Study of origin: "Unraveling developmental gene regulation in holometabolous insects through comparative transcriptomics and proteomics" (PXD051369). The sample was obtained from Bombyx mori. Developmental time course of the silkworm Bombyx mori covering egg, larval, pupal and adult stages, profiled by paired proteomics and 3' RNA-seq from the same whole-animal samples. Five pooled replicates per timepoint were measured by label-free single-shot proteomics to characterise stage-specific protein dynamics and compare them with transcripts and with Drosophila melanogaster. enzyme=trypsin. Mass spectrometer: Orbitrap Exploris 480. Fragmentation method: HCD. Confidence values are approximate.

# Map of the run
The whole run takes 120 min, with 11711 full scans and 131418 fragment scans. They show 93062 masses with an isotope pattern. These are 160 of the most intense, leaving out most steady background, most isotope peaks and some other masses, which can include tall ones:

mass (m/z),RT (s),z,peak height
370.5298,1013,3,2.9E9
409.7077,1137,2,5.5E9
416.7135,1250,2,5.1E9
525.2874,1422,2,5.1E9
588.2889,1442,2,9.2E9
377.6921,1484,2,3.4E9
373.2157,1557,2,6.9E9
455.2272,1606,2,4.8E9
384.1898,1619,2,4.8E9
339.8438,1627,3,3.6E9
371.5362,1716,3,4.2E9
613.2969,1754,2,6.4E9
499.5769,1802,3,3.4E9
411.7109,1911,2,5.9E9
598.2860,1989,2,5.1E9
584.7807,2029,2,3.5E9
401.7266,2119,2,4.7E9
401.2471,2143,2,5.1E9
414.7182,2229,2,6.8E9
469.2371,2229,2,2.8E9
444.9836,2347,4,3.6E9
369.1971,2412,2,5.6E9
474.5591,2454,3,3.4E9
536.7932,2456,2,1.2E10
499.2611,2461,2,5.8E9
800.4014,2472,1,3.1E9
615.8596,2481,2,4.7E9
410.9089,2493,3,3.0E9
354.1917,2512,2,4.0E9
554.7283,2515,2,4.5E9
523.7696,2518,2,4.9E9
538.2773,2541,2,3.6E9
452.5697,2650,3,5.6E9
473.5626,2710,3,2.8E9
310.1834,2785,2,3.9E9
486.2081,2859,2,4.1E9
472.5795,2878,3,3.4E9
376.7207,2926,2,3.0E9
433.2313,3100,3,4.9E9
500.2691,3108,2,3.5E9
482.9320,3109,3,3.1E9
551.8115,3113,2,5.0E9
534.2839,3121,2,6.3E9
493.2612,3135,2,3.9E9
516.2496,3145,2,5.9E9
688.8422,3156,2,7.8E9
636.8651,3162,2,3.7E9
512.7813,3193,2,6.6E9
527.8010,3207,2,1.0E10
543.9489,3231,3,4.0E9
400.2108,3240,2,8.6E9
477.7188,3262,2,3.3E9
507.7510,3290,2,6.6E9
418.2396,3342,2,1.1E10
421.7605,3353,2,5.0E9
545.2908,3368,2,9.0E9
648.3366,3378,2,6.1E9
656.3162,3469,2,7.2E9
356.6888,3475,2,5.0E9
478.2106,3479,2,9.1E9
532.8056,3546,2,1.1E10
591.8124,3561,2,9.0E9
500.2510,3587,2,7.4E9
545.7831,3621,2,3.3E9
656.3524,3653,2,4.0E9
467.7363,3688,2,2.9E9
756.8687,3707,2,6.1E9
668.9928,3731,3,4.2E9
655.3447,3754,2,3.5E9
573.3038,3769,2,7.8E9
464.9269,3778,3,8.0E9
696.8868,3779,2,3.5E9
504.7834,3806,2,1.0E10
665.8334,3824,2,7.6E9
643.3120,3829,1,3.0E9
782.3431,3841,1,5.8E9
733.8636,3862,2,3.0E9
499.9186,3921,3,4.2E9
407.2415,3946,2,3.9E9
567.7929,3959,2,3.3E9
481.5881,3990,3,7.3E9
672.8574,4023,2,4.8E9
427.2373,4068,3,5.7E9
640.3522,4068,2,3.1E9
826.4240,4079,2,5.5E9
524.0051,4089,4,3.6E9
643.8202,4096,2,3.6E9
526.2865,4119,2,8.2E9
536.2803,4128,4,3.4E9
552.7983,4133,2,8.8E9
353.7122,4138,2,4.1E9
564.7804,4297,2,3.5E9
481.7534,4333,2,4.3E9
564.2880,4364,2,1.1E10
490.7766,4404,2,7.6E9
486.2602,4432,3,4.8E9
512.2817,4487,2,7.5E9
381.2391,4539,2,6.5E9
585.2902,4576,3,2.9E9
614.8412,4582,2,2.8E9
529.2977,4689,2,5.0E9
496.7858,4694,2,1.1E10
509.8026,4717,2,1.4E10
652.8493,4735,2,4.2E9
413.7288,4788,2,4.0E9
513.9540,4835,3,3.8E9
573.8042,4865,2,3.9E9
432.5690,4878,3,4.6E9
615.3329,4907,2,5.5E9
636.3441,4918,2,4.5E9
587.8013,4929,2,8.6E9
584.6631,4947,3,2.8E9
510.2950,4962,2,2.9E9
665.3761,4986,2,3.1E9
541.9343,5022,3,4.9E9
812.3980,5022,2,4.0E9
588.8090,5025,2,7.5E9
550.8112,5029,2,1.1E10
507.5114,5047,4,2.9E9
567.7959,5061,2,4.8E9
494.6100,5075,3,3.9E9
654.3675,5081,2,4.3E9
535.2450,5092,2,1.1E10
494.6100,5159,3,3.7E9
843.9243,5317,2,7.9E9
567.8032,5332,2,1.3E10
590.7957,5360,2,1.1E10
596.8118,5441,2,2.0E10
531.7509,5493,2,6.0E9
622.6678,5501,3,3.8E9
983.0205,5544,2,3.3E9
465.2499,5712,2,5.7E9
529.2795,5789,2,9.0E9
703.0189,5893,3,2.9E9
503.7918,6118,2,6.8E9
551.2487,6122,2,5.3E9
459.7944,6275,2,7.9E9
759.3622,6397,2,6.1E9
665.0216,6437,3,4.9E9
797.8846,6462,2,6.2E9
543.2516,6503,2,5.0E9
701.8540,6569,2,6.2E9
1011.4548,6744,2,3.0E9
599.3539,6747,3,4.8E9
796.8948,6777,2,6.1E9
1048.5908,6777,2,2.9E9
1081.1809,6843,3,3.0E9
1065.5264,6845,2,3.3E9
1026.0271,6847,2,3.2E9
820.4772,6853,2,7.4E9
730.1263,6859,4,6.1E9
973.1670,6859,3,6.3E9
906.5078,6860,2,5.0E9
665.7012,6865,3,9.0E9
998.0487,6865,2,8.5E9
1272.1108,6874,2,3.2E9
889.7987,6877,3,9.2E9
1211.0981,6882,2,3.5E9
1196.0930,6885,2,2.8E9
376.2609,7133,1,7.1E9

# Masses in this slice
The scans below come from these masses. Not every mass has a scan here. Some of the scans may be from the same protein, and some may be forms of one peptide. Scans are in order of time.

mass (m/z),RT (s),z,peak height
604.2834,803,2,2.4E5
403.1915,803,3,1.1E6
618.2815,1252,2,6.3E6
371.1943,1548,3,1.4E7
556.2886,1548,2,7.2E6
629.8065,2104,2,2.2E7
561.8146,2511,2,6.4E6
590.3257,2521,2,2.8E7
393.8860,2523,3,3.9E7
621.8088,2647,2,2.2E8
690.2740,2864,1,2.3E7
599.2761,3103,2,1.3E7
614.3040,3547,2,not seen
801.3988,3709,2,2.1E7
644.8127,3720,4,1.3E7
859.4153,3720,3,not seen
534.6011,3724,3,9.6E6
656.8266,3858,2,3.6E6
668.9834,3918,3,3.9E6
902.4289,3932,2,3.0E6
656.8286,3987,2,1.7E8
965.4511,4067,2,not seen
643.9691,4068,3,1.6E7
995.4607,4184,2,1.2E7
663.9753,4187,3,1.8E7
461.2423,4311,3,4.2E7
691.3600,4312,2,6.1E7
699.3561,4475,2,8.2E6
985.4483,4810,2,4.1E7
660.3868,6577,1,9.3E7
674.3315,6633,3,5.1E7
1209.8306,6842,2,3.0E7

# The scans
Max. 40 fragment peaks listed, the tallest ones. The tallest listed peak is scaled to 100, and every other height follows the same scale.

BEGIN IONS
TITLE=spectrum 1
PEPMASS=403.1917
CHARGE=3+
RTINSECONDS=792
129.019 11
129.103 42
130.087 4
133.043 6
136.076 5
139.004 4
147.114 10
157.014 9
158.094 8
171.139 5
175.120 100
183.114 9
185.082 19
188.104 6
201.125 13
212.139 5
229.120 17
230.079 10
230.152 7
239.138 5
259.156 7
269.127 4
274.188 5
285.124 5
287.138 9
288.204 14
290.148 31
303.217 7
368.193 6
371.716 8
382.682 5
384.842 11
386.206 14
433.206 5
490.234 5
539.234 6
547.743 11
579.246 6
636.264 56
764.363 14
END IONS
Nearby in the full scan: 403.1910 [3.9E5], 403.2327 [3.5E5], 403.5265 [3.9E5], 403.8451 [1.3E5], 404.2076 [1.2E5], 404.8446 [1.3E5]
Annotation:
175.120,y1
636.264,y6
290.148,y2
229.120,b2
764.363,y7
201.125,a2
547.743,y10^2
230.079,internal-DN
158.094,y1-17
230.152,internal-TK
539.234,y10-17^2
579.246,y5
490.234,y9^2
433.206,y8^2
382.682,y7^2
212.139,internal-TK-18
Best hit: LDNTKGSSDDR 0.99
Protein: Low molecular mass lipoprotein PBMHP-6 (P09334)

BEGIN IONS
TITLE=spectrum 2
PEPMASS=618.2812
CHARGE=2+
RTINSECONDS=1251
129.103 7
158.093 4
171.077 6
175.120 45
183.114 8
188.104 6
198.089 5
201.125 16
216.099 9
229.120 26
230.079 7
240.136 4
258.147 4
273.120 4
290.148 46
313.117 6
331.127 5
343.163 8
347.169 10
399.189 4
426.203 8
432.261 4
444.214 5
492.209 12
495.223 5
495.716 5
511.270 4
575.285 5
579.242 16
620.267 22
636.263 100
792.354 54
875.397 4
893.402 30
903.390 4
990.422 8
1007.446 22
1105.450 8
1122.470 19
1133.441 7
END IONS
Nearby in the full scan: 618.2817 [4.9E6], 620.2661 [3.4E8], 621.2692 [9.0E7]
Relative to scan 1, the neutral mass is about 27.99 Da heavier. The peaks in common include scan 1's b2, y1, y2, y5 and y6. Moved by the same mass: that scan's y7 to 792.354.
Annotation:
636.263,y6
792.354,y7
290.148,y2
175.120,y1
893.402,y8
229.120,b2
1007.446,y9
1122.470,y10
579.242,y5
201.125,a2
492.209,y4
216.099,internal-NT
990.422,y9-17
426.203,b4-18
343.163,b3
1105.450,y10-17
230.079,internal-DN
188.104,internal-NT-28
313.117,internal-DNT-18
331.127,internal-DNT
495.716,y9-17^2
495.223,y9-18^2
198.089,internal-NT-18
444.214,b4
875.397,y8-18
258.147,internal-TK[Formyl]
273.120,y2-17
240.136,internal-TK[Formyl]-18
158.093,y1-17
Best hit: LDNTK[Formyl]GSSDDR 0.90
Protein: Low molecular mass lipoprotein PBMHP-6 (P09334)

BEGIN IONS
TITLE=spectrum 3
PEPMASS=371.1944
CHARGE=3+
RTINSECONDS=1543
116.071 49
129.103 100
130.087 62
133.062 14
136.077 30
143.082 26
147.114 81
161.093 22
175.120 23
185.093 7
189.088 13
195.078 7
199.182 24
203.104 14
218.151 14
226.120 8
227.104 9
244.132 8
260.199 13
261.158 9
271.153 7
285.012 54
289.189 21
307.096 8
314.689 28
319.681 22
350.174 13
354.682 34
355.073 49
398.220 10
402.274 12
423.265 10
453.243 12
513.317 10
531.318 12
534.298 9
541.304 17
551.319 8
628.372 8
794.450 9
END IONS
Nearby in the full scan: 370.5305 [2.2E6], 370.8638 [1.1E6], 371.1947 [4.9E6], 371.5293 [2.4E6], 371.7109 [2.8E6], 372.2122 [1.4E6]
Annotation:
129.103,y1-18
147.114,y1
130.087,y1-17
136.077,imm Y
161.093,a2
260.199,y2
189.088,b2
453.243,y7-18^2
423.265,y3
794.450,y6
534.298,y4-17
551.319,y4
Best hit: STEDKQYLK 0.99
Protein: Low molecular mass lipoprotein PBMHP-6 (P09334)

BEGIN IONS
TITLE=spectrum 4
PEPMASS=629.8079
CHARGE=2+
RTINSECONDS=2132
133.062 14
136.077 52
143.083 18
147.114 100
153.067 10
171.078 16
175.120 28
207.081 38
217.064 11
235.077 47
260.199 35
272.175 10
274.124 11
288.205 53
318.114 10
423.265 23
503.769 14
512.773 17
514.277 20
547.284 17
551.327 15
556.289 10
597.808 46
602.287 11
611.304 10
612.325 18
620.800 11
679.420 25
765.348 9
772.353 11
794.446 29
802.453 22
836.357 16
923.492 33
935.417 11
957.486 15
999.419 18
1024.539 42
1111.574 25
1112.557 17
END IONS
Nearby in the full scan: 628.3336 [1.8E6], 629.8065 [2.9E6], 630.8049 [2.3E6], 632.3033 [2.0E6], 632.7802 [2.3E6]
Compared with scan 3, the neutral mass is about 147.04 Da heavier. Shared peaks include scan 3's y1, y2, y3, y4 and y6.
Annotation:
147.114,y1
136.077,imm Y
235.077,b2
597.808,precursor-64^2
1024.539,y8
207.081,a2
260.199,y2
923.492,y7
794.446,y6
679.420,y5
1111.574,y9
423.265,y3
999.419,b8
512.773,y8^2
547.284,y9-18^2
171.078,b2-64
836.357,b7
551.327,y4
503.769,y8-18^2
935.417,b8-64
217.064,b2-18
620.800,precursor-18^2
772.353,b7-64
556.289,y9^2
318.114,b3-18
Best hit: M[Oxidation]STEDKQYLK 0.99
Protein: Low molecular mass lipoprotein PBMHP-6 (P09334)

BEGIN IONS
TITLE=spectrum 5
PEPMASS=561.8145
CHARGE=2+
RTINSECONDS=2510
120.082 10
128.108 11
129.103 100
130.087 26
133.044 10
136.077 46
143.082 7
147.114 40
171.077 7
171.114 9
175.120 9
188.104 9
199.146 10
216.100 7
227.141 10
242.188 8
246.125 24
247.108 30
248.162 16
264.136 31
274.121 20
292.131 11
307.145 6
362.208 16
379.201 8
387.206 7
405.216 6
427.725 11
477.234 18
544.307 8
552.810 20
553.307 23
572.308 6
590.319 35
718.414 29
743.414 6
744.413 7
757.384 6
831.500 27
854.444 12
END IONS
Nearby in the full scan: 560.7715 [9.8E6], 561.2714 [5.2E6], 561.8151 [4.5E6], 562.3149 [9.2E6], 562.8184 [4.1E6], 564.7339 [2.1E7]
Annotation:
129.103,y1-18
136.077,imm Y
147.114,y1
590.319,y5
264.136,a2
718.414,y6
831.500,y7
130.087,y1-17
553.307,precursor-17^2
274.121,b2-18
552.810,precursor-18^2
477.234,y4
362.208,y3
248.162,y2
292.131,b2
188.104,internal-NT-28
242.188,internal-LK
387.206,b3-18
216.100,internal-NT
572.308,y5-18
405.216,b3
743.414,b6-18
Best hit: QYLKLDNTK 0.99
Protein: Low molecular mass lipoprotein PBMHP-6 (P09334)

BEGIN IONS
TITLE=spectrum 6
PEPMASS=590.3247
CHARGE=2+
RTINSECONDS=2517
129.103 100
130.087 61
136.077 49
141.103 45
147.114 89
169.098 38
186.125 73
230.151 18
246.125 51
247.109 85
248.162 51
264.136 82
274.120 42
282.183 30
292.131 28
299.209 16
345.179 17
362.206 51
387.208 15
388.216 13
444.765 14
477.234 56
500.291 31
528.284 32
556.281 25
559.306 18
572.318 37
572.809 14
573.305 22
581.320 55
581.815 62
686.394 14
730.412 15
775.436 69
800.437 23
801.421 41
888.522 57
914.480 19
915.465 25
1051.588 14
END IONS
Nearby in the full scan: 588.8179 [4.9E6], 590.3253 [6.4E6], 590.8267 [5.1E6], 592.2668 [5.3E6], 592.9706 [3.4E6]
Compared with scan 5, this peptide measures about 57.02 Da heavier. The peaks in common include that scan's b2, y1, y2, y3 and y4. Moved by the same mass: scan 5's y6 to 775.436, y7 to 888.522.
Annotation:
129.103,y1-18
147.114,y1
264.136,a2
775.436,y6
581.815,precursor-17^2
130.087,y1-17
888.522,y7
477.234,y4
581.320,precursor-18^2
362.206,y3
248.162,y2
136.077,imm Y
274.120,b2-18
801.421,b6-17
572.318,b4-18
528.284,internal-K[Carbamidomethyl]LDN
292.131,b2
915.465,b7-17
800.437,b6-18
573.305,b4-17
914.480,b7-18
230.151,y2-18
345.179,y3-17
299.209,internal-LK[Carbamidomethyl]
387.208,b3-18
1051.588,y8
444.765,y7^2
686.394,b5-17
Best hit: QYLK[Carbamidomethyl]LDNTK 0.75; or none of these 0.25
Protein: Low molecular mass lipoprotein PBMHP-6 (P09334), if the peptide is right

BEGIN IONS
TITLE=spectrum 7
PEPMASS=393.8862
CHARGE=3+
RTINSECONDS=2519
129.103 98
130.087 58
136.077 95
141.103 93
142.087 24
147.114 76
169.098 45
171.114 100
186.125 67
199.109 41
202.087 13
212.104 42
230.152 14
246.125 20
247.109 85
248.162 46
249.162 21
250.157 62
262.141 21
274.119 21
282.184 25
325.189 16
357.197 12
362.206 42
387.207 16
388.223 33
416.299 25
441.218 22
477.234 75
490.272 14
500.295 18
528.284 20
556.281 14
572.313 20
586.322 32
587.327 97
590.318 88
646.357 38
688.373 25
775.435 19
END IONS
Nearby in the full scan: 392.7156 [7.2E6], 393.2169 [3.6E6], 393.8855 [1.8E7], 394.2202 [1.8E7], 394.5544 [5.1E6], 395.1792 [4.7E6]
Compared with scan 5, the neutral mass is about 57.02 Da heavier. Shared peaks include that scan's y1, y2, y3, y4 and y5. Shifted by that mass: scan 5's y6 to 775.435.
Annotation:
129.103,y1-18
136.077,imm Y
590.318,y5
147.114,y1
477.234,y4
130.087,y1-17
248.162,y2
362.206,y3
388.223,y6^2
274.119,b2-18
528.284,internal-K[Carbamidomethyl]LDN
775.435,y6
387.207,b3-18
230.152,y2-18
Best hit: QYLK[Carbamidomethyl]LDNTK 0.75; or none of these 0.25
Protein: Low molecular mass lipoprotein PBMHP-6 (P09334), if the peptide is right

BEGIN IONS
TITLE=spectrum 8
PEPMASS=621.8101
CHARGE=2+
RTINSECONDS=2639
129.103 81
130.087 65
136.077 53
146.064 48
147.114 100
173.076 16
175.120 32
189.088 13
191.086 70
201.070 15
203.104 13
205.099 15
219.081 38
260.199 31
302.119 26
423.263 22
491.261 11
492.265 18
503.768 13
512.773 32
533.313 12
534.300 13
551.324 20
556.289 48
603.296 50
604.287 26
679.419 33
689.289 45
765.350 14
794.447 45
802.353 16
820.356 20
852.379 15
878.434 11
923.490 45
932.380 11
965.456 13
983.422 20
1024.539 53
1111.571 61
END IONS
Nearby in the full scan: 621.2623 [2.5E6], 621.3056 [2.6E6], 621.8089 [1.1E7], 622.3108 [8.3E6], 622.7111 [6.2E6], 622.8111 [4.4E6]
Relative to scan 4, this peptide measures about 16.00 Da lighter. Shared peaks include scan 4's y4, y5, y6, y7, y8, y8^2, y9 and y9^2. Moved by the same mass: that scan's b2 to 219.081, b7 to 820.356, b8 to 983.422.
Annotation:
147.114,y1
129.103,y1-18
191.086,a2
130.087,y1-17
1111.571,y9
1024.539,y8
136.077,imm Y
556.289,y9^2
794.447,y6
923.490,y7
219.081,b2
679.419,y5
512.773,y8^2
260.199,y2
302.119,b3-18
423.263,y3
551.324,y4
983.422,b8
820.356,b7
802.353,b7-18
201.070,b2-18
534.300,y4-17
189.088,internal-ST
503.768,y8-18^2
533.313,y4-18
Best hit: MSTEDKQYLK 0.99
Protein: Low molecular mass lipoprotein PBMHP-6 (P09334)

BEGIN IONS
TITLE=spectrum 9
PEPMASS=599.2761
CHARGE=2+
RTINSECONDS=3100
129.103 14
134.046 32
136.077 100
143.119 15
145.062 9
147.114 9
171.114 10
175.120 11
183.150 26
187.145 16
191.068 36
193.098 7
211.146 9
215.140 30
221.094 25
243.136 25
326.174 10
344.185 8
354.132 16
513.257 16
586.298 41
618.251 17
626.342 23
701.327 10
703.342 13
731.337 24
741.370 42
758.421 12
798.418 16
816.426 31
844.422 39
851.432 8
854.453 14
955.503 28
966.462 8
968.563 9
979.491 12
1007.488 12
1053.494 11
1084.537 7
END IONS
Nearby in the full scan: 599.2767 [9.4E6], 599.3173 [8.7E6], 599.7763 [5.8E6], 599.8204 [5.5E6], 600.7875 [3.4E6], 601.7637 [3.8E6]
Annotation:
136.077,imm Y
844.422,b8
191.068,y2
134.046,y1
816.426,a8
731.337,b7
618.251,b6
354.132,y3
703.342,a7
979.491,a9
1007.488,b9
1053.494,y9
145.062,b2
851.432,y7
966.462,y8
Best hit: GSSDDRIIYGD 0.99
Protein: Low molecular mass lipoprotein PBMHP-6 (P09334)

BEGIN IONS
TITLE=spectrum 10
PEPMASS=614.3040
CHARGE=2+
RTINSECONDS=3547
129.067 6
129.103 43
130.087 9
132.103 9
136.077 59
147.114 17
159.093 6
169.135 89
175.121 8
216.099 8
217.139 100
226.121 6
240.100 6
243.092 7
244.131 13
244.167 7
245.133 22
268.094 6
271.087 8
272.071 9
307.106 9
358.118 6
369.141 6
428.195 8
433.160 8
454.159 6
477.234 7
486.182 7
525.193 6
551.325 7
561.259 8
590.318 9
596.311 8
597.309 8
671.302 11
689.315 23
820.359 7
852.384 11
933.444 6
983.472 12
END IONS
Annotation:
217.139,a2
136.077,imm Y
245.133,b2
983.472,y8
132.103,y1
433.160,internal-STED
551.325,y4
933.444,b8
Best hit: IMSTEDKQYL 0.65; or none of these 0.35
Protein: Low molecular mass lipoprotein PBMHP-6 (P09334), if the peptide is right

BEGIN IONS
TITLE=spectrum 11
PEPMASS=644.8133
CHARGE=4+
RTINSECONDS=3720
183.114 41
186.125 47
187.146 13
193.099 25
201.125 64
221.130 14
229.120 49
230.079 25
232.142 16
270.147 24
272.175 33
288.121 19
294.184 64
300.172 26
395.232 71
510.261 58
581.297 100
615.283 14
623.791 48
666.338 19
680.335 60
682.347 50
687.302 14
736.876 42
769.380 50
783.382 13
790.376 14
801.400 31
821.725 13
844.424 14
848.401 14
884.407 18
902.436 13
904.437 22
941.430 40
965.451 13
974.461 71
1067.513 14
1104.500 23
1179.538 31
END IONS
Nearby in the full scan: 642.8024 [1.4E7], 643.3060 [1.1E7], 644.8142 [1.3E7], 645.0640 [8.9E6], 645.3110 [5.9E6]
Annotation:
581.297,y5
395.232,y3
974.461,y18^2
294.184,y2
201.125,a2
680.335,b12^2
510.261,y4
769.380,y7
682.347,y6
229.120,b2
623.791,b11^2
736.876,b13^2
941.430,y9
801.400,y14^2
230.079,internal-DN
1104.500,y10
904.437,b16^2
288.121,internal-TAD
884.407,y8
615.283,b11-17^2
783.382,y21^3
902.436,y16^2
821.725,y22^3
965.451,y18-18^2
Best hit: LDNTK[Carbamidomethyl]GSSDDRIIYGDSTADTFK 0.65; or none of these 0.35
Protein: Low molecular mass lipoprotein PBMHP-6 (P09334), if the peptide is right

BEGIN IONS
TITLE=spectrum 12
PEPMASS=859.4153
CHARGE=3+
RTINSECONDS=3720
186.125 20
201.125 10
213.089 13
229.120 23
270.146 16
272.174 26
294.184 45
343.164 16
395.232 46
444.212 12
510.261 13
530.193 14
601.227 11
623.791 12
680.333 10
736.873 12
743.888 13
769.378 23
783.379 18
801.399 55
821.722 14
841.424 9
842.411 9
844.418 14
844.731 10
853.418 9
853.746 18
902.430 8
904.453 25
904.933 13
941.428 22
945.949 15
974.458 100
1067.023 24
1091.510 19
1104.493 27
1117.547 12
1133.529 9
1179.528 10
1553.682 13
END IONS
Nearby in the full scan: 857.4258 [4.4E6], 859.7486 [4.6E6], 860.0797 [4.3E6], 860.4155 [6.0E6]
Compared with scan 1, this peptide measures about 1368.67 Da heavier. Recurring here: scan 1's b2. Shifted by that mass, divided by the ion's charge: scan 1's y7^2 to 1067.023 (y19^2 here), y8^2 to 1117.547 (y20^2 here).
Annotation:
974.458,y18^2
801.399,y14^2
395.232,y3
294.184,y2
1104.493,y10
1067.023,y19^2
229.120,b2
769.378,y7
941.428,y9
1091.510,b20^2
853.746,precursor-17^3
783.379,y21^3
343.164,b3
945.949,y17^2
821.722,y22^3
743.888,y13^2
510.261,y4
623.791,b11^2
736.873,b13^2
444.212,b4
1117.547,y20^2
201.125,a2
680.333,b12^2
853.418,precursor-18^3
842.411,b8-18
902.430,y16^2
Best hit: LDNTK[Carbamidomethyl]GSSDDRIIYGDSTADTFK 0.90
Protein: Low molecular mass lipoprotein PBMHP-6 (P09334)

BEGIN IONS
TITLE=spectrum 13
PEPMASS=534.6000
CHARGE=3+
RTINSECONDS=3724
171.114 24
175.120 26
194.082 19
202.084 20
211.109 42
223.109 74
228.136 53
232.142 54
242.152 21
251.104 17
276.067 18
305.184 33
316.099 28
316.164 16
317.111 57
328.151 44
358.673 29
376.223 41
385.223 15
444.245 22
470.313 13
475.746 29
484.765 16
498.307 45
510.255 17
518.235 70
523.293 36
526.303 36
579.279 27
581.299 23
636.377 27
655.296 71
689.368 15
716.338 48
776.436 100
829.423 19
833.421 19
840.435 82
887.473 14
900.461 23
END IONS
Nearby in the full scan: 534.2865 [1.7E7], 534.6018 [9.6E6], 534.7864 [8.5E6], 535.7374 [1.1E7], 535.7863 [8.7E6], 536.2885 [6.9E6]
Annotation:
498.307,b4
581.299,y5
833.421,b7
510.255,y4
385.223,b3
470.313,a4
Best hit: DRIIYGDSTADTFK 0.85; or none of these 0.15
Protein: Low molecular mass lipoprotein PBMHP-6 (P09334)

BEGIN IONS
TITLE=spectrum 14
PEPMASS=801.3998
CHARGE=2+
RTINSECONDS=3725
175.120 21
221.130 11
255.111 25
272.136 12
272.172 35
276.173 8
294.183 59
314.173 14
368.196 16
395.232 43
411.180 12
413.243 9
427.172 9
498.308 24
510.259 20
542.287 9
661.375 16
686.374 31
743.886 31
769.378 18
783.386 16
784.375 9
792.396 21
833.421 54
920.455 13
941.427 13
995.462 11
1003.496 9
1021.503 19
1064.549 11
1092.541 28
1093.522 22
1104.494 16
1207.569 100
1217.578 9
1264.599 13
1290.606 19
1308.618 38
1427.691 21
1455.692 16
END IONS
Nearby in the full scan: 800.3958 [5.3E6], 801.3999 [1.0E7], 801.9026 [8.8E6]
Same neutral mass as scan 13, in a different charge state and at about the same time. Shared peaks include that scan's b4, b7 and y4.
Annotation:
1207.569,b11
294.183,y2
833.421,b7
395.232,y3
1308.618,b12
743.886,y13^2
1092.541,b10
255.111,b2-17
498.308,b4
1427.691,a13
792.396,precursor-18^2
510.259,y4
1290.606,b12-18
1021.503,b9
769.378,y7
1455.692,b13
661.375,b5
1104.494,y10
368.196,b3-17
920.455,b8
941.427,y9
272.136,b2
1064.549,a10
1003.496,b9-18
1217.578,y11
276.173,y2-18
Best hit: DRIIYGDSTADTFK 0.99
Protein: Low molecular mass lipoprotein PBMHP-6 (P09334)

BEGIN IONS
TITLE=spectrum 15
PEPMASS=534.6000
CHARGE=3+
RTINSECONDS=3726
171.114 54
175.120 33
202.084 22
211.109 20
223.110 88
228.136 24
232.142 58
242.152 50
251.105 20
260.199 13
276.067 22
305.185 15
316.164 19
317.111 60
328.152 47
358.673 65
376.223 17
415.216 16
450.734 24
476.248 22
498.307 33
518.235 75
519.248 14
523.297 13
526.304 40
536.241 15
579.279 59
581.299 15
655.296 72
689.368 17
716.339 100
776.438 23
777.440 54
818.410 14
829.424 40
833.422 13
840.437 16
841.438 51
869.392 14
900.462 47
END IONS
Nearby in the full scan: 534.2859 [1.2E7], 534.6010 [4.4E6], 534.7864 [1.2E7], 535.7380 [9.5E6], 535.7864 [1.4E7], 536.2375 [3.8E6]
Same precursor as scan 13 and at about the same time. Recurring here: scan 13's b4, b7 and y5.
Annotation:
498.307,b4
581.299,y5
833.422,b7
Best hit: DRIIYGDSTADTFK 0.60; or none of these 0.40
Protein: Low molecular mass lipoprotein PBMHP-6 (P09334), if the peptide is right

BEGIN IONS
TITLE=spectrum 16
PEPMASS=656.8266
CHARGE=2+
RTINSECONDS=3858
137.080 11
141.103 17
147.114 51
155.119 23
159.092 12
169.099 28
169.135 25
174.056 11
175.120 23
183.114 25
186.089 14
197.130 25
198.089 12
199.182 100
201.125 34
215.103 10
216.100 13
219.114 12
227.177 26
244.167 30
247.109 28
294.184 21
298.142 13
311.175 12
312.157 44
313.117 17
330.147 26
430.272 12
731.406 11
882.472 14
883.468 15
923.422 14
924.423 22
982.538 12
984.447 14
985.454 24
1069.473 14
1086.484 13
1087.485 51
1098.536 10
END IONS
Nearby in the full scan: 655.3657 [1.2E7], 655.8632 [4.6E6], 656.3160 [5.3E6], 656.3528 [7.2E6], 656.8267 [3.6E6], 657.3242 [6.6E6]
Annotation:
199.182,a2
147.114,y1
227.177,b2
294.184,y2
923.422,y9
1086.484,y10
Best hit: IIYGDSTAD[Dehydrated]TFK 0.10; or IIYGD[Dehydrated]STADTFK 0.10; or IIYGDSTADT[Dehydrated]FK 0.05; or IIYGDST[Dehydrated]ADTFK 0.05; or none of these 0.70
Protein: Low molecular mass lipoprotein PBMHP-6 (P09334), if the peptide is right

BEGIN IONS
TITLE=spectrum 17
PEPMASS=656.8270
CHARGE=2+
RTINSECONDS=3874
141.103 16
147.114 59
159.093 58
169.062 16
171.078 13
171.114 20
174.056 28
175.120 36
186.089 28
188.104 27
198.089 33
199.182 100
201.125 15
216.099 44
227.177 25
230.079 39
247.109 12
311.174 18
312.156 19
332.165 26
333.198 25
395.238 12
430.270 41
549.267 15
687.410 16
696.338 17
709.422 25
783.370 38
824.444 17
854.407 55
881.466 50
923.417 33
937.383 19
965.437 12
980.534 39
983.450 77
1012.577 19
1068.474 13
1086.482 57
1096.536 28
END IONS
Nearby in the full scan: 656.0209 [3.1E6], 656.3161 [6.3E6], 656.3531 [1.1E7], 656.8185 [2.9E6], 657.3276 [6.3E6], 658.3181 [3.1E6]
Annotation:
199.182,a2
147.114,y1
1086.482,y10
923.417,y9
227.177,b2
1068.474,y10-18
Best hit: IIYGDSTAD[Dehydrated]TFK 0.10; or IIYGD[Dehydrated]STADTFK 0.05; or IIYGDST[Dehydrated]ADTFK 0.05; or IIYGDSTADT[Dehydrated]FK 0.05; or none of these 0.75
Protein: Low molecular mass lipoprotein PBMHP-6 (P09334), if the peptide is right

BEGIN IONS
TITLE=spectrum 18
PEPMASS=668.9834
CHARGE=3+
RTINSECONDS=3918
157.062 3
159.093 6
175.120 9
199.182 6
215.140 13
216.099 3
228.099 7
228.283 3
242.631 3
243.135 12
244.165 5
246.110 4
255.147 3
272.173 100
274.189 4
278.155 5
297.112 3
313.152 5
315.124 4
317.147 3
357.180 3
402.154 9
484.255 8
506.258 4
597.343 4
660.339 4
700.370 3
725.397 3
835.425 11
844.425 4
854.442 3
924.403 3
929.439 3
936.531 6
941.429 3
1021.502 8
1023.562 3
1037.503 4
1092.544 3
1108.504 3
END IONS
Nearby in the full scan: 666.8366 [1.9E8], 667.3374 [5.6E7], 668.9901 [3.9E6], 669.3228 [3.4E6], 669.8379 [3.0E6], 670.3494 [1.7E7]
Annotation:
844.425,b8
924.403,y8-17
941.429,y8
Best hit: GSSDDRIIYGD[Carbamidomethyl]STADTFK 0.10; or GSSDDRIIYGDSTAD[Carbamidomethyl]TFK 0.10; or [Carbamidomethyl]-GSSDDRIIYGDSTADTFK 0.10; or GSSDDRIIYGDSTADTFK[Carbamidomethyl] 0.05; or none of these 0.65
Protein: Low molecular mass lipoprotein PBMHP-6 (P09334), if the peptide is right

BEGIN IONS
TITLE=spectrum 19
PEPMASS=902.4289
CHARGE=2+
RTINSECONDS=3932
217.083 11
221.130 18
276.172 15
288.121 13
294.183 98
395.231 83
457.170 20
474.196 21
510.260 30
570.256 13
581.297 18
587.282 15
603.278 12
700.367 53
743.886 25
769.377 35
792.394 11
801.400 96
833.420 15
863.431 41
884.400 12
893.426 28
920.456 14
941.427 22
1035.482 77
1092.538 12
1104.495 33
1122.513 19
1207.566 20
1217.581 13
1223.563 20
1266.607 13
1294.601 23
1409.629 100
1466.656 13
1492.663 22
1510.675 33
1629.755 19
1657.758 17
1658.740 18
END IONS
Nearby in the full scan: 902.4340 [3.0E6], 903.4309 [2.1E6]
Against scan 14, this peptide measures about 202.06 Da heavier. Recurring here: scan 14's y2, y3, y4, y7, y9, y10, y11 and y13^2. Shifted by that mass: scan 14's b2 to 474.196 (b4 here), b4 to 700.367 (b6 here), b5 to 863.431 (b7 here), b7 to 1035.482 (b9 here), b8 to 1122.513 (b10 here).
Annotation:
1409.629,b13
294.183,y2
801.400,y14^2
395.231,y3
1035.482,b9
700.367,b6
863.431,b7
769.377,y7
1104.495,y10
1510.675,b14
510.260,y4
893.426,precursor-18^2
743.886,y13^2
1294.601,b12
1492.663,b14-18
941.427,y9
474.196,b4
457.170,b4-17
1223.563,b11
1629.755,a15
1122.513,b10
581.297,y5
1657.758,b15
587.282,b5
276.172,y2-18
920.456,b8
570.256,b5-17
288.121,internal-TAD
1217.581,y11
1266.607,a12
603.278,b11-18^2
884.400,y8
792.394,y14-18^2
217.083,internal-DT
Best hit: SDDRIIYGDSTADTFK 0.99
Protein: Low molecular mass lipoprotein PBMHP-6 (P09334)

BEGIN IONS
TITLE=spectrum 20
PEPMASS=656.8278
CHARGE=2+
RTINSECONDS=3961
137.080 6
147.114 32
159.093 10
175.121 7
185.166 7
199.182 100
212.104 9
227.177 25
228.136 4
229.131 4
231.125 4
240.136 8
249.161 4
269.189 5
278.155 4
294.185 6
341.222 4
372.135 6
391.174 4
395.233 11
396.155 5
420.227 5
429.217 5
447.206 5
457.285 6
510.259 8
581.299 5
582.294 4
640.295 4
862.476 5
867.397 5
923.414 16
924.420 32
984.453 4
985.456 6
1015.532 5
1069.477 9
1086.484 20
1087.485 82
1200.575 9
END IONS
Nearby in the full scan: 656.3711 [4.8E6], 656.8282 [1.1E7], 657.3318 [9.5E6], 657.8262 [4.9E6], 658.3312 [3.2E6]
Annotation:
199.182,a2
147.114,y1
227.177,b2
1086.484,y10
923.414,y9
395.233,y3
510.259,y4
294.185,y2
581.299,y5
Best hit: IIYGD[Dehydrated]STADTFK 0.35; or IIYGDST[Dehydrated]ADTFK 0.30; or IIYGDS[Dehydrated]TADTFK 0.25
Protein: Low molecular mass lipoprotein PBMHP-6 (P09334)

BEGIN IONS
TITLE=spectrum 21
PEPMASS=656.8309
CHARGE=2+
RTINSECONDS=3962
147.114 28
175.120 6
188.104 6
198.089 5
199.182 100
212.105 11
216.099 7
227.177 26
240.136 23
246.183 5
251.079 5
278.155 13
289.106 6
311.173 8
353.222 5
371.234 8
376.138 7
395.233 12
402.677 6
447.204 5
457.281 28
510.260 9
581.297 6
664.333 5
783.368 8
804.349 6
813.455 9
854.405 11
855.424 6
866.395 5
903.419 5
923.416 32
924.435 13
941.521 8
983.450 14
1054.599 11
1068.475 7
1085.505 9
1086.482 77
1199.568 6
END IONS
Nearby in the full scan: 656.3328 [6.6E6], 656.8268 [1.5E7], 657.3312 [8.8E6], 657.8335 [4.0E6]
Relative to scan 19, the neutral mass is about 491.20 Da lighter. The peaks in common include that scan's y3, y4 and y5.
Annotation:
199.182,a2
1086.482,y10
923.416,y9
147.114,y1
227.177,b2
395.233,y3
510.260,y4
1068.475,y10-18
1199.568,y11
581.297,y5
866.395,y8
664.333,y6
Best hit: IIYGDST[Dehydrated]ADTFK 0.75; or IIYGD[Dehydrated]STADTFK 0.10; or IIYGDS[Dehydrated]TADTFK 0.05
Protein: Low molecular mass lipoprotein PBMHP-6 (P09334)

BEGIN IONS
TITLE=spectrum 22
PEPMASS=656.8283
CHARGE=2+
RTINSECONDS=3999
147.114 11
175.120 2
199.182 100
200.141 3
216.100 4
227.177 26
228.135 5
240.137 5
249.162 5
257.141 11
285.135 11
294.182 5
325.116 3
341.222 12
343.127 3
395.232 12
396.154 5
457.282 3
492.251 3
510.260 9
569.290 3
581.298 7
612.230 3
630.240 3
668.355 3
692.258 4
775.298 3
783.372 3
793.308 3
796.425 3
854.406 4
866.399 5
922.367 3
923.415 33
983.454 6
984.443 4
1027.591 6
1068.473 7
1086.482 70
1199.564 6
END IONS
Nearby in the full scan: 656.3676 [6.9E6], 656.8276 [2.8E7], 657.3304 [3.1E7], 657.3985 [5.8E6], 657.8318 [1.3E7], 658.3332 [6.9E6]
Annotation:
199.182,a2
1086.482,y10
923.415,y9
227.177,b2
395.232,y3
147.114,y1
510.260,y4
1068.473,y10-18
581.298,y5
1199.564,y11
294.182,y2
866.399,y8
343.127,internal-GD[Dehydrated]ST
492.251,y4-18
Best hit: IIYGD[Dehydrated]STADTFK 0.35; or IIYGDST[Dehydrated]ADTFK 0.30; or IIYGDS[Dehydrated]TADTFK 0.25
Protein: Low molecular mass lipoprotein PBMHP-6 (P09334)

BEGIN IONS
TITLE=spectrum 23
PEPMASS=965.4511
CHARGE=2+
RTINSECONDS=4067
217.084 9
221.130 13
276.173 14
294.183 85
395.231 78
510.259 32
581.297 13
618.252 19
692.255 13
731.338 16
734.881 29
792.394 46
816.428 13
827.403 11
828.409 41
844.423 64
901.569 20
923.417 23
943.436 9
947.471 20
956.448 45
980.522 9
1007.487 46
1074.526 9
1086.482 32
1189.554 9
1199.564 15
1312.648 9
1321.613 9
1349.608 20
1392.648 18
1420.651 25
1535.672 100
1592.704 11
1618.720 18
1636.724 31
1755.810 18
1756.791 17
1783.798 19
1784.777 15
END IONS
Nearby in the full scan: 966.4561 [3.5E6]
Annotation:
1535.672,b15
294.183,y2
395.231,y3
844.423,b8
792.394,y14^2
1007.487,b9
956.448,precursor-18^2
510.259,y4
1086.482,y10
1636.724,b16
734.881,y13^2
1420.651,b14
923.417,y9
1349.608,b13
618.252,b6
1783.798,b17
1392.648,a14
1618.720,b16-18
731.338,b7
1199.564,y11
276.173,y2-18
581.297,y5
816.428,a8
827.403,b8-17
1321.613,a13
1312.648,y12
217.084,internal-DT
Best hit: GSSDDRIIYGD[Dehydrated]STADTFK 0.40; or GSSDDRIIYGDST[Dehydrated]ADTFK 0.25; or GSSDDRIIYGDS[Dehydrated]TADTFK 0.20
Protein: Low molecular mass lipoprotein PBMHP-6 (P09334)

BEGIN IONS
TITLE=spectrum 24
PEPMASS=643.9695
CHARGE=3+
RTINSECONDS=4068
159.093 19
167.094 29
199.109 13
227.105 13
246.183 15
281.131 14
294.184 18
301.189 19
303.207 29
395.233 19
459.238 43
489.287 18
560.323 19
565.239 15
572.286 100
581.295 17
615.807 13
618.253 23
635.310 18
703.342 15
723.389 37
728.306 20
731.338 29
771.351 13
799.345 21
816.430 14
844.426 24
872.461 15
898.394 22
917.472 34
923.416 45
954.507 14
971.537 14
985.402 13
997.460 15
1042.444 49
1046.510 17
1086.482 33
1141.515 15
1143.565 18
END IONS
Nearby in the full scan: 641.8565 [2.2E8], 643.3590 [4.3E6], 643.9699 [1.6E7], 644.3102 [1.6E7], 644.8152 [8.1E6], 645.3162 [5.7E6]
Annotation:
923.416,y9
1086.482,y10
731.338,b7
844.426,b8
618.253,b6
395.233,y3
294.184,y2
581.295,y5
703.342,a7
816.430,a8
Best hit: GSSDDRIIYGD[Dehydrated]STADTFK 0.15; or GSSDDRIIYGDST[Dehydrated]ADTFK 0.10; or GSSDDRIIYGDS[Dehydrated]TADTFK 0.10; or none of these 0.65
Protein: Low molecular mass lipoprotein PBMHP-6 (P09334), if the peptide is right

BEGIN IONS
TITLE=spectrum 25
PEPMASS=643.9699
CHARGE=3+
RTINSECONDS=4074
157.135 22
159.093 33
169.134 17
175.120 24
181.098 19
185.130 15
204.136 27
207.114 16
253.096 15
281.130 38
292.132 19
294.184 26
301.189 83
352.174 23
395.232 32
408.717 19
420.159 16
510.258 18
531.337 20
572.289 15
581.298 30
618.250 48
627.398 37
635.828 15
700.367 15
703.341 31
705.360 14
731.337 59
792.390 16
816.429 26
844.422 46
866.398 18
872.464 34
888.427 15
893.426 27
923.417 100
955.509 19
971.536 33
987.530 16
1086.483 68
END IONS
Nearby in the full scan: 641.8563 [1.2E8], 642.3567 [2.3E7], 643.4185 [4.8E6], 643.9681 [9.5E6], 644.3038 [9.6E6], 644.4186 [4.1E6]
Annotation:
923.417,y9
1086.483,y10
731.337,b7
618.250,b6
844.422,b8
395.232,y3
703.341,a7
581.298,y5
893.426,y16^2
816.429,a8
294.184,y2
866.398,y8
510.258,y4
792.390,y14^2
Best hit: GSSDDRIIYGD[Dehydrated]STADTFK 0.40; or GSSDDRIIYGDST[Dehydrated]ADTFK 0.25; or GSSDDRIIYGDS[Dehydrated]TADTFK 0.20
Protein: Low molecular mass lipoprotein PBMHP-6 (P09334)

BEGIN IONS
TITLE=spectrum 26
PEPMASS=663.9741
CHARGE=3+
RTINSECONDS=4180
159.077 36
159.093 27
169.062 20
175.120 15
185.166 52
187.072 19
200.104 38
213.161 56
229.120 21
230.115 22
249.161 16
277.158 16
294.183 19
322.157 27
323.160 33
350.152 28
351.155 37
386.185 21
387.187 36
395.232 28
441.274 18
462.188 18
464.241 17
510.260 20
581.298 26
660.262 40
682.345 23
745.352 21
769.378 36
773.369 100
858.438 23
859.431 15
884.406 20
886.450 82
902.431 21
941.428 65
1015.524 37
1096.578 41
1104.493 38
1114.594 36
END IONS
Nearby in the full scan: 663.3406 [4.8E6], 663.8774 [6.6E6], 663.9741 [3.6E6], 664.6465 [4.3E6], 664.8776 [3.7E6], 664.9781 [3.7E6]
Relative to scan 19, the neutral mass is about 186.06 Da heavier. The peaks in common include scan 19's y2, y3, y4, y5, y7, y8, y9 and y10. Moved by the same mass: scan 19's b4 to 660.262 (b6 here).
Annotation:
941.428,y9
660.262,b6
1104.493,y10
159.077,a2
769.378,y7
395.232,y3
581.298,y5
682.345,y6
902.431,y16^2
169.062,b2-18
510.260,y4
884.406,y8
294.183,y2
187.072,b2
277.158,y2-17
Best hit: [Acetyl]-GSSDDRIIYGDSTADTFK 0.90
Protein: Low molecular mass lipoprotein PBMHP-6 (P09334)

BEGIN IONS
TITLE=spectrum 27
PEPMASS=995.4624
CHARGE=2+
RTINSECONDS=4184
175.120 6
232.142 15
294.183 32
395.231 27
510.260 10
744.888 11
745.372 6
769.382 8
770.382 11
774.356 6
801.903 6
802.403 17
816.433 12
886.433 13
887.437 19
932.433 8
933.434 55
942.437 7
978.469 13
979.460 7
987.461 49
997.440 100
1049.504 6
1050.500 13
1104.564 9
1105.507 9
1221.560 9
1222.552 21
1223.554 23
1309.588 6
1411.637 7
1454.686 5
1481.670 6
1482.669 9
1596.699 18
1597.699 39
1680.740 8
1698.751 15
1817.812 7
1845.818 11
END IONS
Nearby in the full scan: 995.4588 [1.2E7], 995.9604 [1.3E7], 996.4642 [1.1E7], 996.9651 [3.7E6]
Annotation:
294.183,y2
395.231,y3
886.433,b8
510.260,y4
1221.560,b11
769.382,y7
1049.504,b9
Best hit: [Acetyl]-GSSDDRIIYGDSTADTFK 0.30; or none of these 0.70
Protein: Low molecular mass lipoprotein PBMHP-6 (P09334), if the peptide is right

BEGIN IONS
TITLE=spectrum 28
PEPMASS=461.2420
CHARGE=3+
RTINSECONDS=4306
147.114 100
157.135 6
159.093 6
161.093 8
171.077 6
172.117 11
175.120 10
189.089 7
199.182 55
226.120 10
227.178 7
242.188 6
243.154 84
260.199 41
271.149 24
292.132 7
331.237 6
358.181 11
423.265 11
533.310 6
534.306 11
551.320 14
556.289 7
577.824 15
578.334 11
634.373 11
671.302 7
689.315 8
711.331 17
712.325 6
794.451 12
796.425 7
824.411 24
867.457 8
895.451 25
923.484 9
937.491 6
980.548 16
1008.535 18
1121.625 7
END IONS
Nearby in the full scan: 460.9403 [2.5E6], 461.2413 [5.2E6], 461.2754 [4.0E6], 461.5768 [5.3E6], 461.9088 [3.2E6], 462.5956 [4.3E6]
Relative to scan 8, the neutral mass is about 139.10 Da heavier. Recurring here: that scan's y1, y2, y3, y4, y6, y7 and y9^2. Shifted by that mass: scan 8's b2 to 358.181 (b3 here).
Annotation:
147.114,y1
243.154,a2
260.199,y2
271.149,b2
551.320,y4
794.451,y6
534.306,y4-17
423.265,y3
358.181,b3
923.484,y7
161.093,internal-ST-28
556.289,y9^2
292.132,internal-QY
189.089,internal-ST
533.310,y4-18
171.077,internal-ST-18
242.188,y2-18
Best hit: [Delta:H(2)C(2)]-IMSTEDKQYLK 0.85; or none of these 0.15
Protein: Low molecular mass lipoprotein PBMHP-6 (P09334)

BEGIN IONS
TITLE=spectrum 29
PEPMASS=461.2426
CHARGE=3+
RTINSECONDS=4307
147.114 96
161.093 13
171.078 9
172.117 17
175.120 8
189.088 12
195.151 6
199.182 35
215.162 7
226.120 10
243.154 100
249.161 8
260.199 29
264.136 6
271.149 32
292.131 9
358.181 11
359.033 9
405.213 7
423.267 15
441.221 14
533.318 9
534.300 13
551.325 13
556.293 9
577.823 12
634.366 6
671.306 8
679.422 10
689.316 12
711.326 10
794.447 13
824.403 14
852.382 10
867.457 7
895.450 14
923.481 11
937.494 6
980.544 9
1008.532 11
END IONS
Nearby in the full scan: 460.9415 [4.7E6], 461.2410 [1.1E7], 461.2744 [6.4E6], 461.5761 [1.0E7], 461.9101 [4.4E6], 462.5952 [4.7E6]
The same precursor as scan 28 and at about the same time. Recurring here: scan 28's b3, y1, y2, y3, y4, y6, y7 and y9^2.
Annotation:
243.154,a2
147.114,y1
271.149,b2
260.199,y2
423.267,y3
441.221,b4-18
534.300,y4-17
161.093,internal-ST-28
794.447,y6
551.325,y4
189.088,internal-ST
358.181,b3
923.481,y7
679.422,y5
556.293,y9^2
292.131,internal-QY
171.078,internal-ST-18
405.213,internal-QYL
264.136,internal-QY-28
Best hit: [Delta:H(2)C(2)]-IMSTEDKQYLK 0.85; or none of these 0.15
Protein: Low molecular mass lipoprotein PBMHP-6 (P09334)

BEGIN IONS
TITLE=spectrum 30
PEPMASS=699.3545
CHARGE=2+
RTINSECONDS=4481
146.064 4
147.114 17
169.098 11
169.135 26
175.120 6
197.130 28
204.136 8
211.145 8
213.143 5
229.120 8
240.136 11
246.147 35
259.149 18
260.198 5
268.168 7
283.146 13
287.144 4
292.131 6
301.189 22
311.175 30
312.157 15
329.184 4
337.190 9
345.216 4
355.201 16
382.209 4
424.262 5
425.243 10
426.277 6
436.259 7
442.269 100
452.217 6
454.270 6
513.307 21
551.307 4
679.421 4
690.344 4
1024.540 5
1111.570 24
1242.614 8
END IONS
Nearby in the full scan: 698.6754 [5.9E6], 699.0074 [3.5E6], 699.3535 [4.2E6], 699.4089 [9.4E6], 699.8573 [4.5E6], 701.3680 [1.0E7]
Relative to scan 29, the neutral mass is about 15.99 Da heavier. Recurring here: that scan's y1, y2 and y5. Moved by the same mass: that scan's b2 to 287.144.
Annotation:
1111.570,y9
259.149,a2
147.114,y1
1242.614,y10
1024.540,y8
260.198,y2
690.344,precursor-18^2
287.144,b2
679.421,y5
Best hit: [Acetyl]-IMSTEDKQYLK 0.85; or none of these 0.15
Protein: Low molecular mass lipoprotein PBMHP-6 (P09334)

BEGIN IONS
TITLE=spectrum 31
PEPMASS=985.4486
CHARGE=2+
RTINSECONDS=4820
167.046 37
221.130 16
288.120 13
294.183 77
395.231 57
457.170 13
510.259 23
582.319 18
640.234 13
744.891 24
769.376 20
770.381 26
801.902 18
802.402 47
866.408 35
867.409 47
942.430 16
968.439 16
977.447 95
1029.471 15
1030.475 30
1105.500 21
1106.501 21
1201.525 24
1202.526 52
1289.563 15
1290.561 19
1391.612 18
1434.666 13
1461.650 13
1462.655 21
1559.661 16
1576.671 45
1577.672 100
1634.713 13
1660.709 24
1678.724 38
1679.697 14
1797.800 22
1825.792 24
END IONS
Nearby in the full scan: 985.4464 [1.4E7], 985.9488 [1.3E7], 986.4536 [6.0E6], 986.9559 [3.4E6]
Annotation:
294.183,y2
395.231,y3
866.408,b8
1201.525,b11
510.259,y4
769.376,y7
1029.471,b9
288.120,internal-TAD
640.234,b6
Best hit: GSSDDRIIYGDSTADTFK + a sodium ion in place of a proton (+21.982 Da) (site open) 0.40; or none of these 0.60
Protein: Low molecular mass lipoprotein PBMHP-6 (P09334), if the peptide is right

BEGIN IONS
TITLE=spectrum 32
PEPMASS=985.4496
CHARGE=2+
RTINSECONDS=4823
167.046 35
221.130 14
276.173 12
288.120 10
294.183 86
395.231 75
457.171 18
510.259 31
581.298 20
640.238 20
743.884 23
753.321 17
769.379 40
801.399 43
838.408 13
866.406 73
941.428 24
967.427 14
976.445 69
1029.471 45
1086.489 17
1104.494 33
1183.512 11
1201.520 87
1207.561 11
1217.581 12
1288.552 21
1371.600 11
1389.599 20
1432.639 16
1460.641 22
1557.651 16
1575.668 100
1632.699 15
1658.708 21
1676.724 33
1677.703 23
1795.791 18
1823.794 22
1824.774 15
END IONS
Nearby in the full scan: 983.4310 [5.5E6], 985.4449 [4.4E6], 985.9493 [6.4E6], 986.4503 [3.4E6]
Compared with scan 26, this peptide measures about 20.02 Da lighter. Recurring here: scan 26's y2, y3, y4, y5, y7, y9 and y10. Moved by the same mass: scan 26's b6 to 640.238.
Annotation:
1575.668,b15
1201.520,b11
294.183,y2
395.231,y3
866.406,b8
976.445,precursor-18^2
1029.471,b9
801.399,y14^2
769.379,y7
1676.724,b16
1104.494,y10
510.259,y4
941.428,y9
743.884,y13^2
1460.641,b14
1823.794,b17
1658.708,b16-18
1288.552,b12
640.238,b6
581.298,y5
1389.599,b13
1795.791,a17
1086.489,b10
753.321,b7
1432.639,a14
1557.651,b15-18
838.408,a8
1217.581,y11
276.173,y2-18
1183.512,b11-18
1371.600,b13-18
288.120,internal-TAD
Best hit: GSSDDRIIYGDSTADTFK + a sodium ion in place of a proton (+21.982 Da) (site open) 0.90
Protein: Low molecular mass lipoprotein PBMHP-6 (P09334)

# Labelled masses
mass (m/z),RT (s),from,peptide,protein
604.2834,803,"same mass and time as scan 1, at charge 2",LDNTKGSSDDR,Low molecular mass lipoprotein PBMHP-6 (P09334)
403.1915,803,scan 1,LDNTKGSSDDR,Low molecular mass lipoprotein PBMHP-6 (P09334)
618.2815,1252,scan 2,LDNTK[Formyl]GSSDDR,Low molecular mass lipoprotein PBMHP-6 (P09334)
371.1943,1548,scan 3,STEDKQYLK,Low molecular mass lipoprotein PBMHP-6 (P09334)
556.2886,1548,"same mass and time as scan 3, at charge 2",STEDKQYLK,Low molecular mass lipoprotein PBMHP-6 (P09334)
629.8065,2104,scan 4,M[Oxidation]STEDKQYLK,Low molecular mass lipoprotein PBMHP-6 (P09334)
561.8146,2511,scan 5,QYLKLDNTK,Low molecular mass lipoprotein PBMHP-6 (P09334)
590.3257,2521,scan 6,QYLK[Carbamidomethyl]LDNTK (uncertain),"Low molecular mass lipoprotein PBMHP-6 (P09334), if the peptide is right"
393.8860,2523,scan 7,QYLK[Carbamidomethyl]LDNTK (uncertain),"Low molecular mass lipoprotein PBMHP-6 (P09334), if the peptide is right"
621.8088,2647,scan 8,MSTEDKQYLK,Low molecular mass lipoprotein PBMHP-6 (P09334)
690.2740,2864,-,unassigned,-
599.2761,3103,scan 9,GSSDDRIIYGD,Low molecular mass lipoprotein PBMHP-6 (P09334)
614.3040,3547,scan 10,IMSTEDKQYL (uncertain),"Low molecular mass lipoprotein PBMHP-6 (P09334), if the peptide is right"
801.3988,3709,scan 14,DRIIYGDSTADTFK,Low molecular mass lipoprotein PBMHP-6 (P09334)
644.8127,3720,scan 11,LDNTK[Carbamidomethyl]GSSDDRIIYGDSTADTFK (uncertain),"Low molecular mass lipoprotein PBMHP-6 (P09334), if the peptide is right"
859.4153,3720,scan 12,LDNTK[Carbamidomethyl]GSSDDRIIYGDSTADTFK,Low molecular mass lipoprotein PBMHP-6 (P09334)
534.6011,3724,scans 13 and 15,DRIIYGDSTADTFK,Low molecular mass lipoprotein PBMHP-6 (P09334)
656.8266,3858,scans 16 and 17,IIYGDSTAD[Dehydrated]TFK (only a guess),"Low molecular mass lipoprotein PBMHP-6 (P09334), if the peptide is right"
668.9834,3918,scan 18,GSSDDRIIYGD[Carbamidomethyl]STADTFK (only a guess),"Low molecular mass lipoprotein PBMHP-6 (P09334), if the peptide is right"
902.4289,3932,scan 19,SDDRIIYGDSTADTFK,Low molecular mass lipoprotein PBMHP-6 (P09334)
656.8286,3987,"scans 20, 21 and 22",IIYGDST[Dehydrated]ADTFK (site uncertain),Low molecular mass lipoprotein PBMHP-6 (P09334)
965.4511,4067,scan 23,GSSDDRIIYGD[Dehydrated]STADTFK (site uncertain),Low molecular mass lipoprotein PBMHP-6 (P09334)
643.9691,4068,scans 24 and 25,GSSDDRIIYGD[Dehydrated]STADTFK (site uncertain),Low molecular mass lipoprotein PBMHP-6 (P09334)
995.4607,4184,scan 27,[Acetyl]-GSSDDRIIYGDSTADTFK (only a guess),"Low molecular mass lipoprotein PBMHP-6 (P09334), if the peptide is right"
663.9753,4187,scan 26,[Acetyl]-GSSDDRIIYGDSTADTFK,Low molecular mass lipoprotein PBMHP-6 (P09334)
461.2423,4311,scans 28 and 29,[Delta:H(2)C(2)]-IMSTEDKQYLK,Low molecular mass lipoprotein PBMHP-6 (P09334)
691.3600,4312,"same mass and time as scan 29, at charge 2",[Delta:H(2)C(2)]-IMSTEDKQYLK,Low molecular mass lipoprotein PBMHP-6 (P09334)
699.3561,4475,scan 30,[Acetyl]-IMSTEDKQYLK,Low molecular mass lipoprotein PBMHP-6 (P09334)
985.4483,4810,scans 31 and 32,"GSSDDRIIYGDSTADTFK, carrying a sodium ion in place of a proton (+21.982 Da) at an undetermined site",Low molecular mass lipoprotein PBMHP-6 (P09334)
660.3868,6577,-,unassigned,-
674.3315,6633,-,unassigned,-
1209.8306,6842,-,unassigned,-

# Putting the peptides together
- Scans 1, 2, 3, 4, 5, 8, 9, 12, 13, 14, 19, 20, 21, 22, 23, 25, 26, 28, 29, 30 and 32: 11 peptides of Low molecular mass lipoprotein PBMHP-6 (P09334). These scans cover residues 161-194 of its 256 residues. Scans 6, 7, 10, 11, 15, 16, 17, 18, 24, 27 and 31 may belong here too.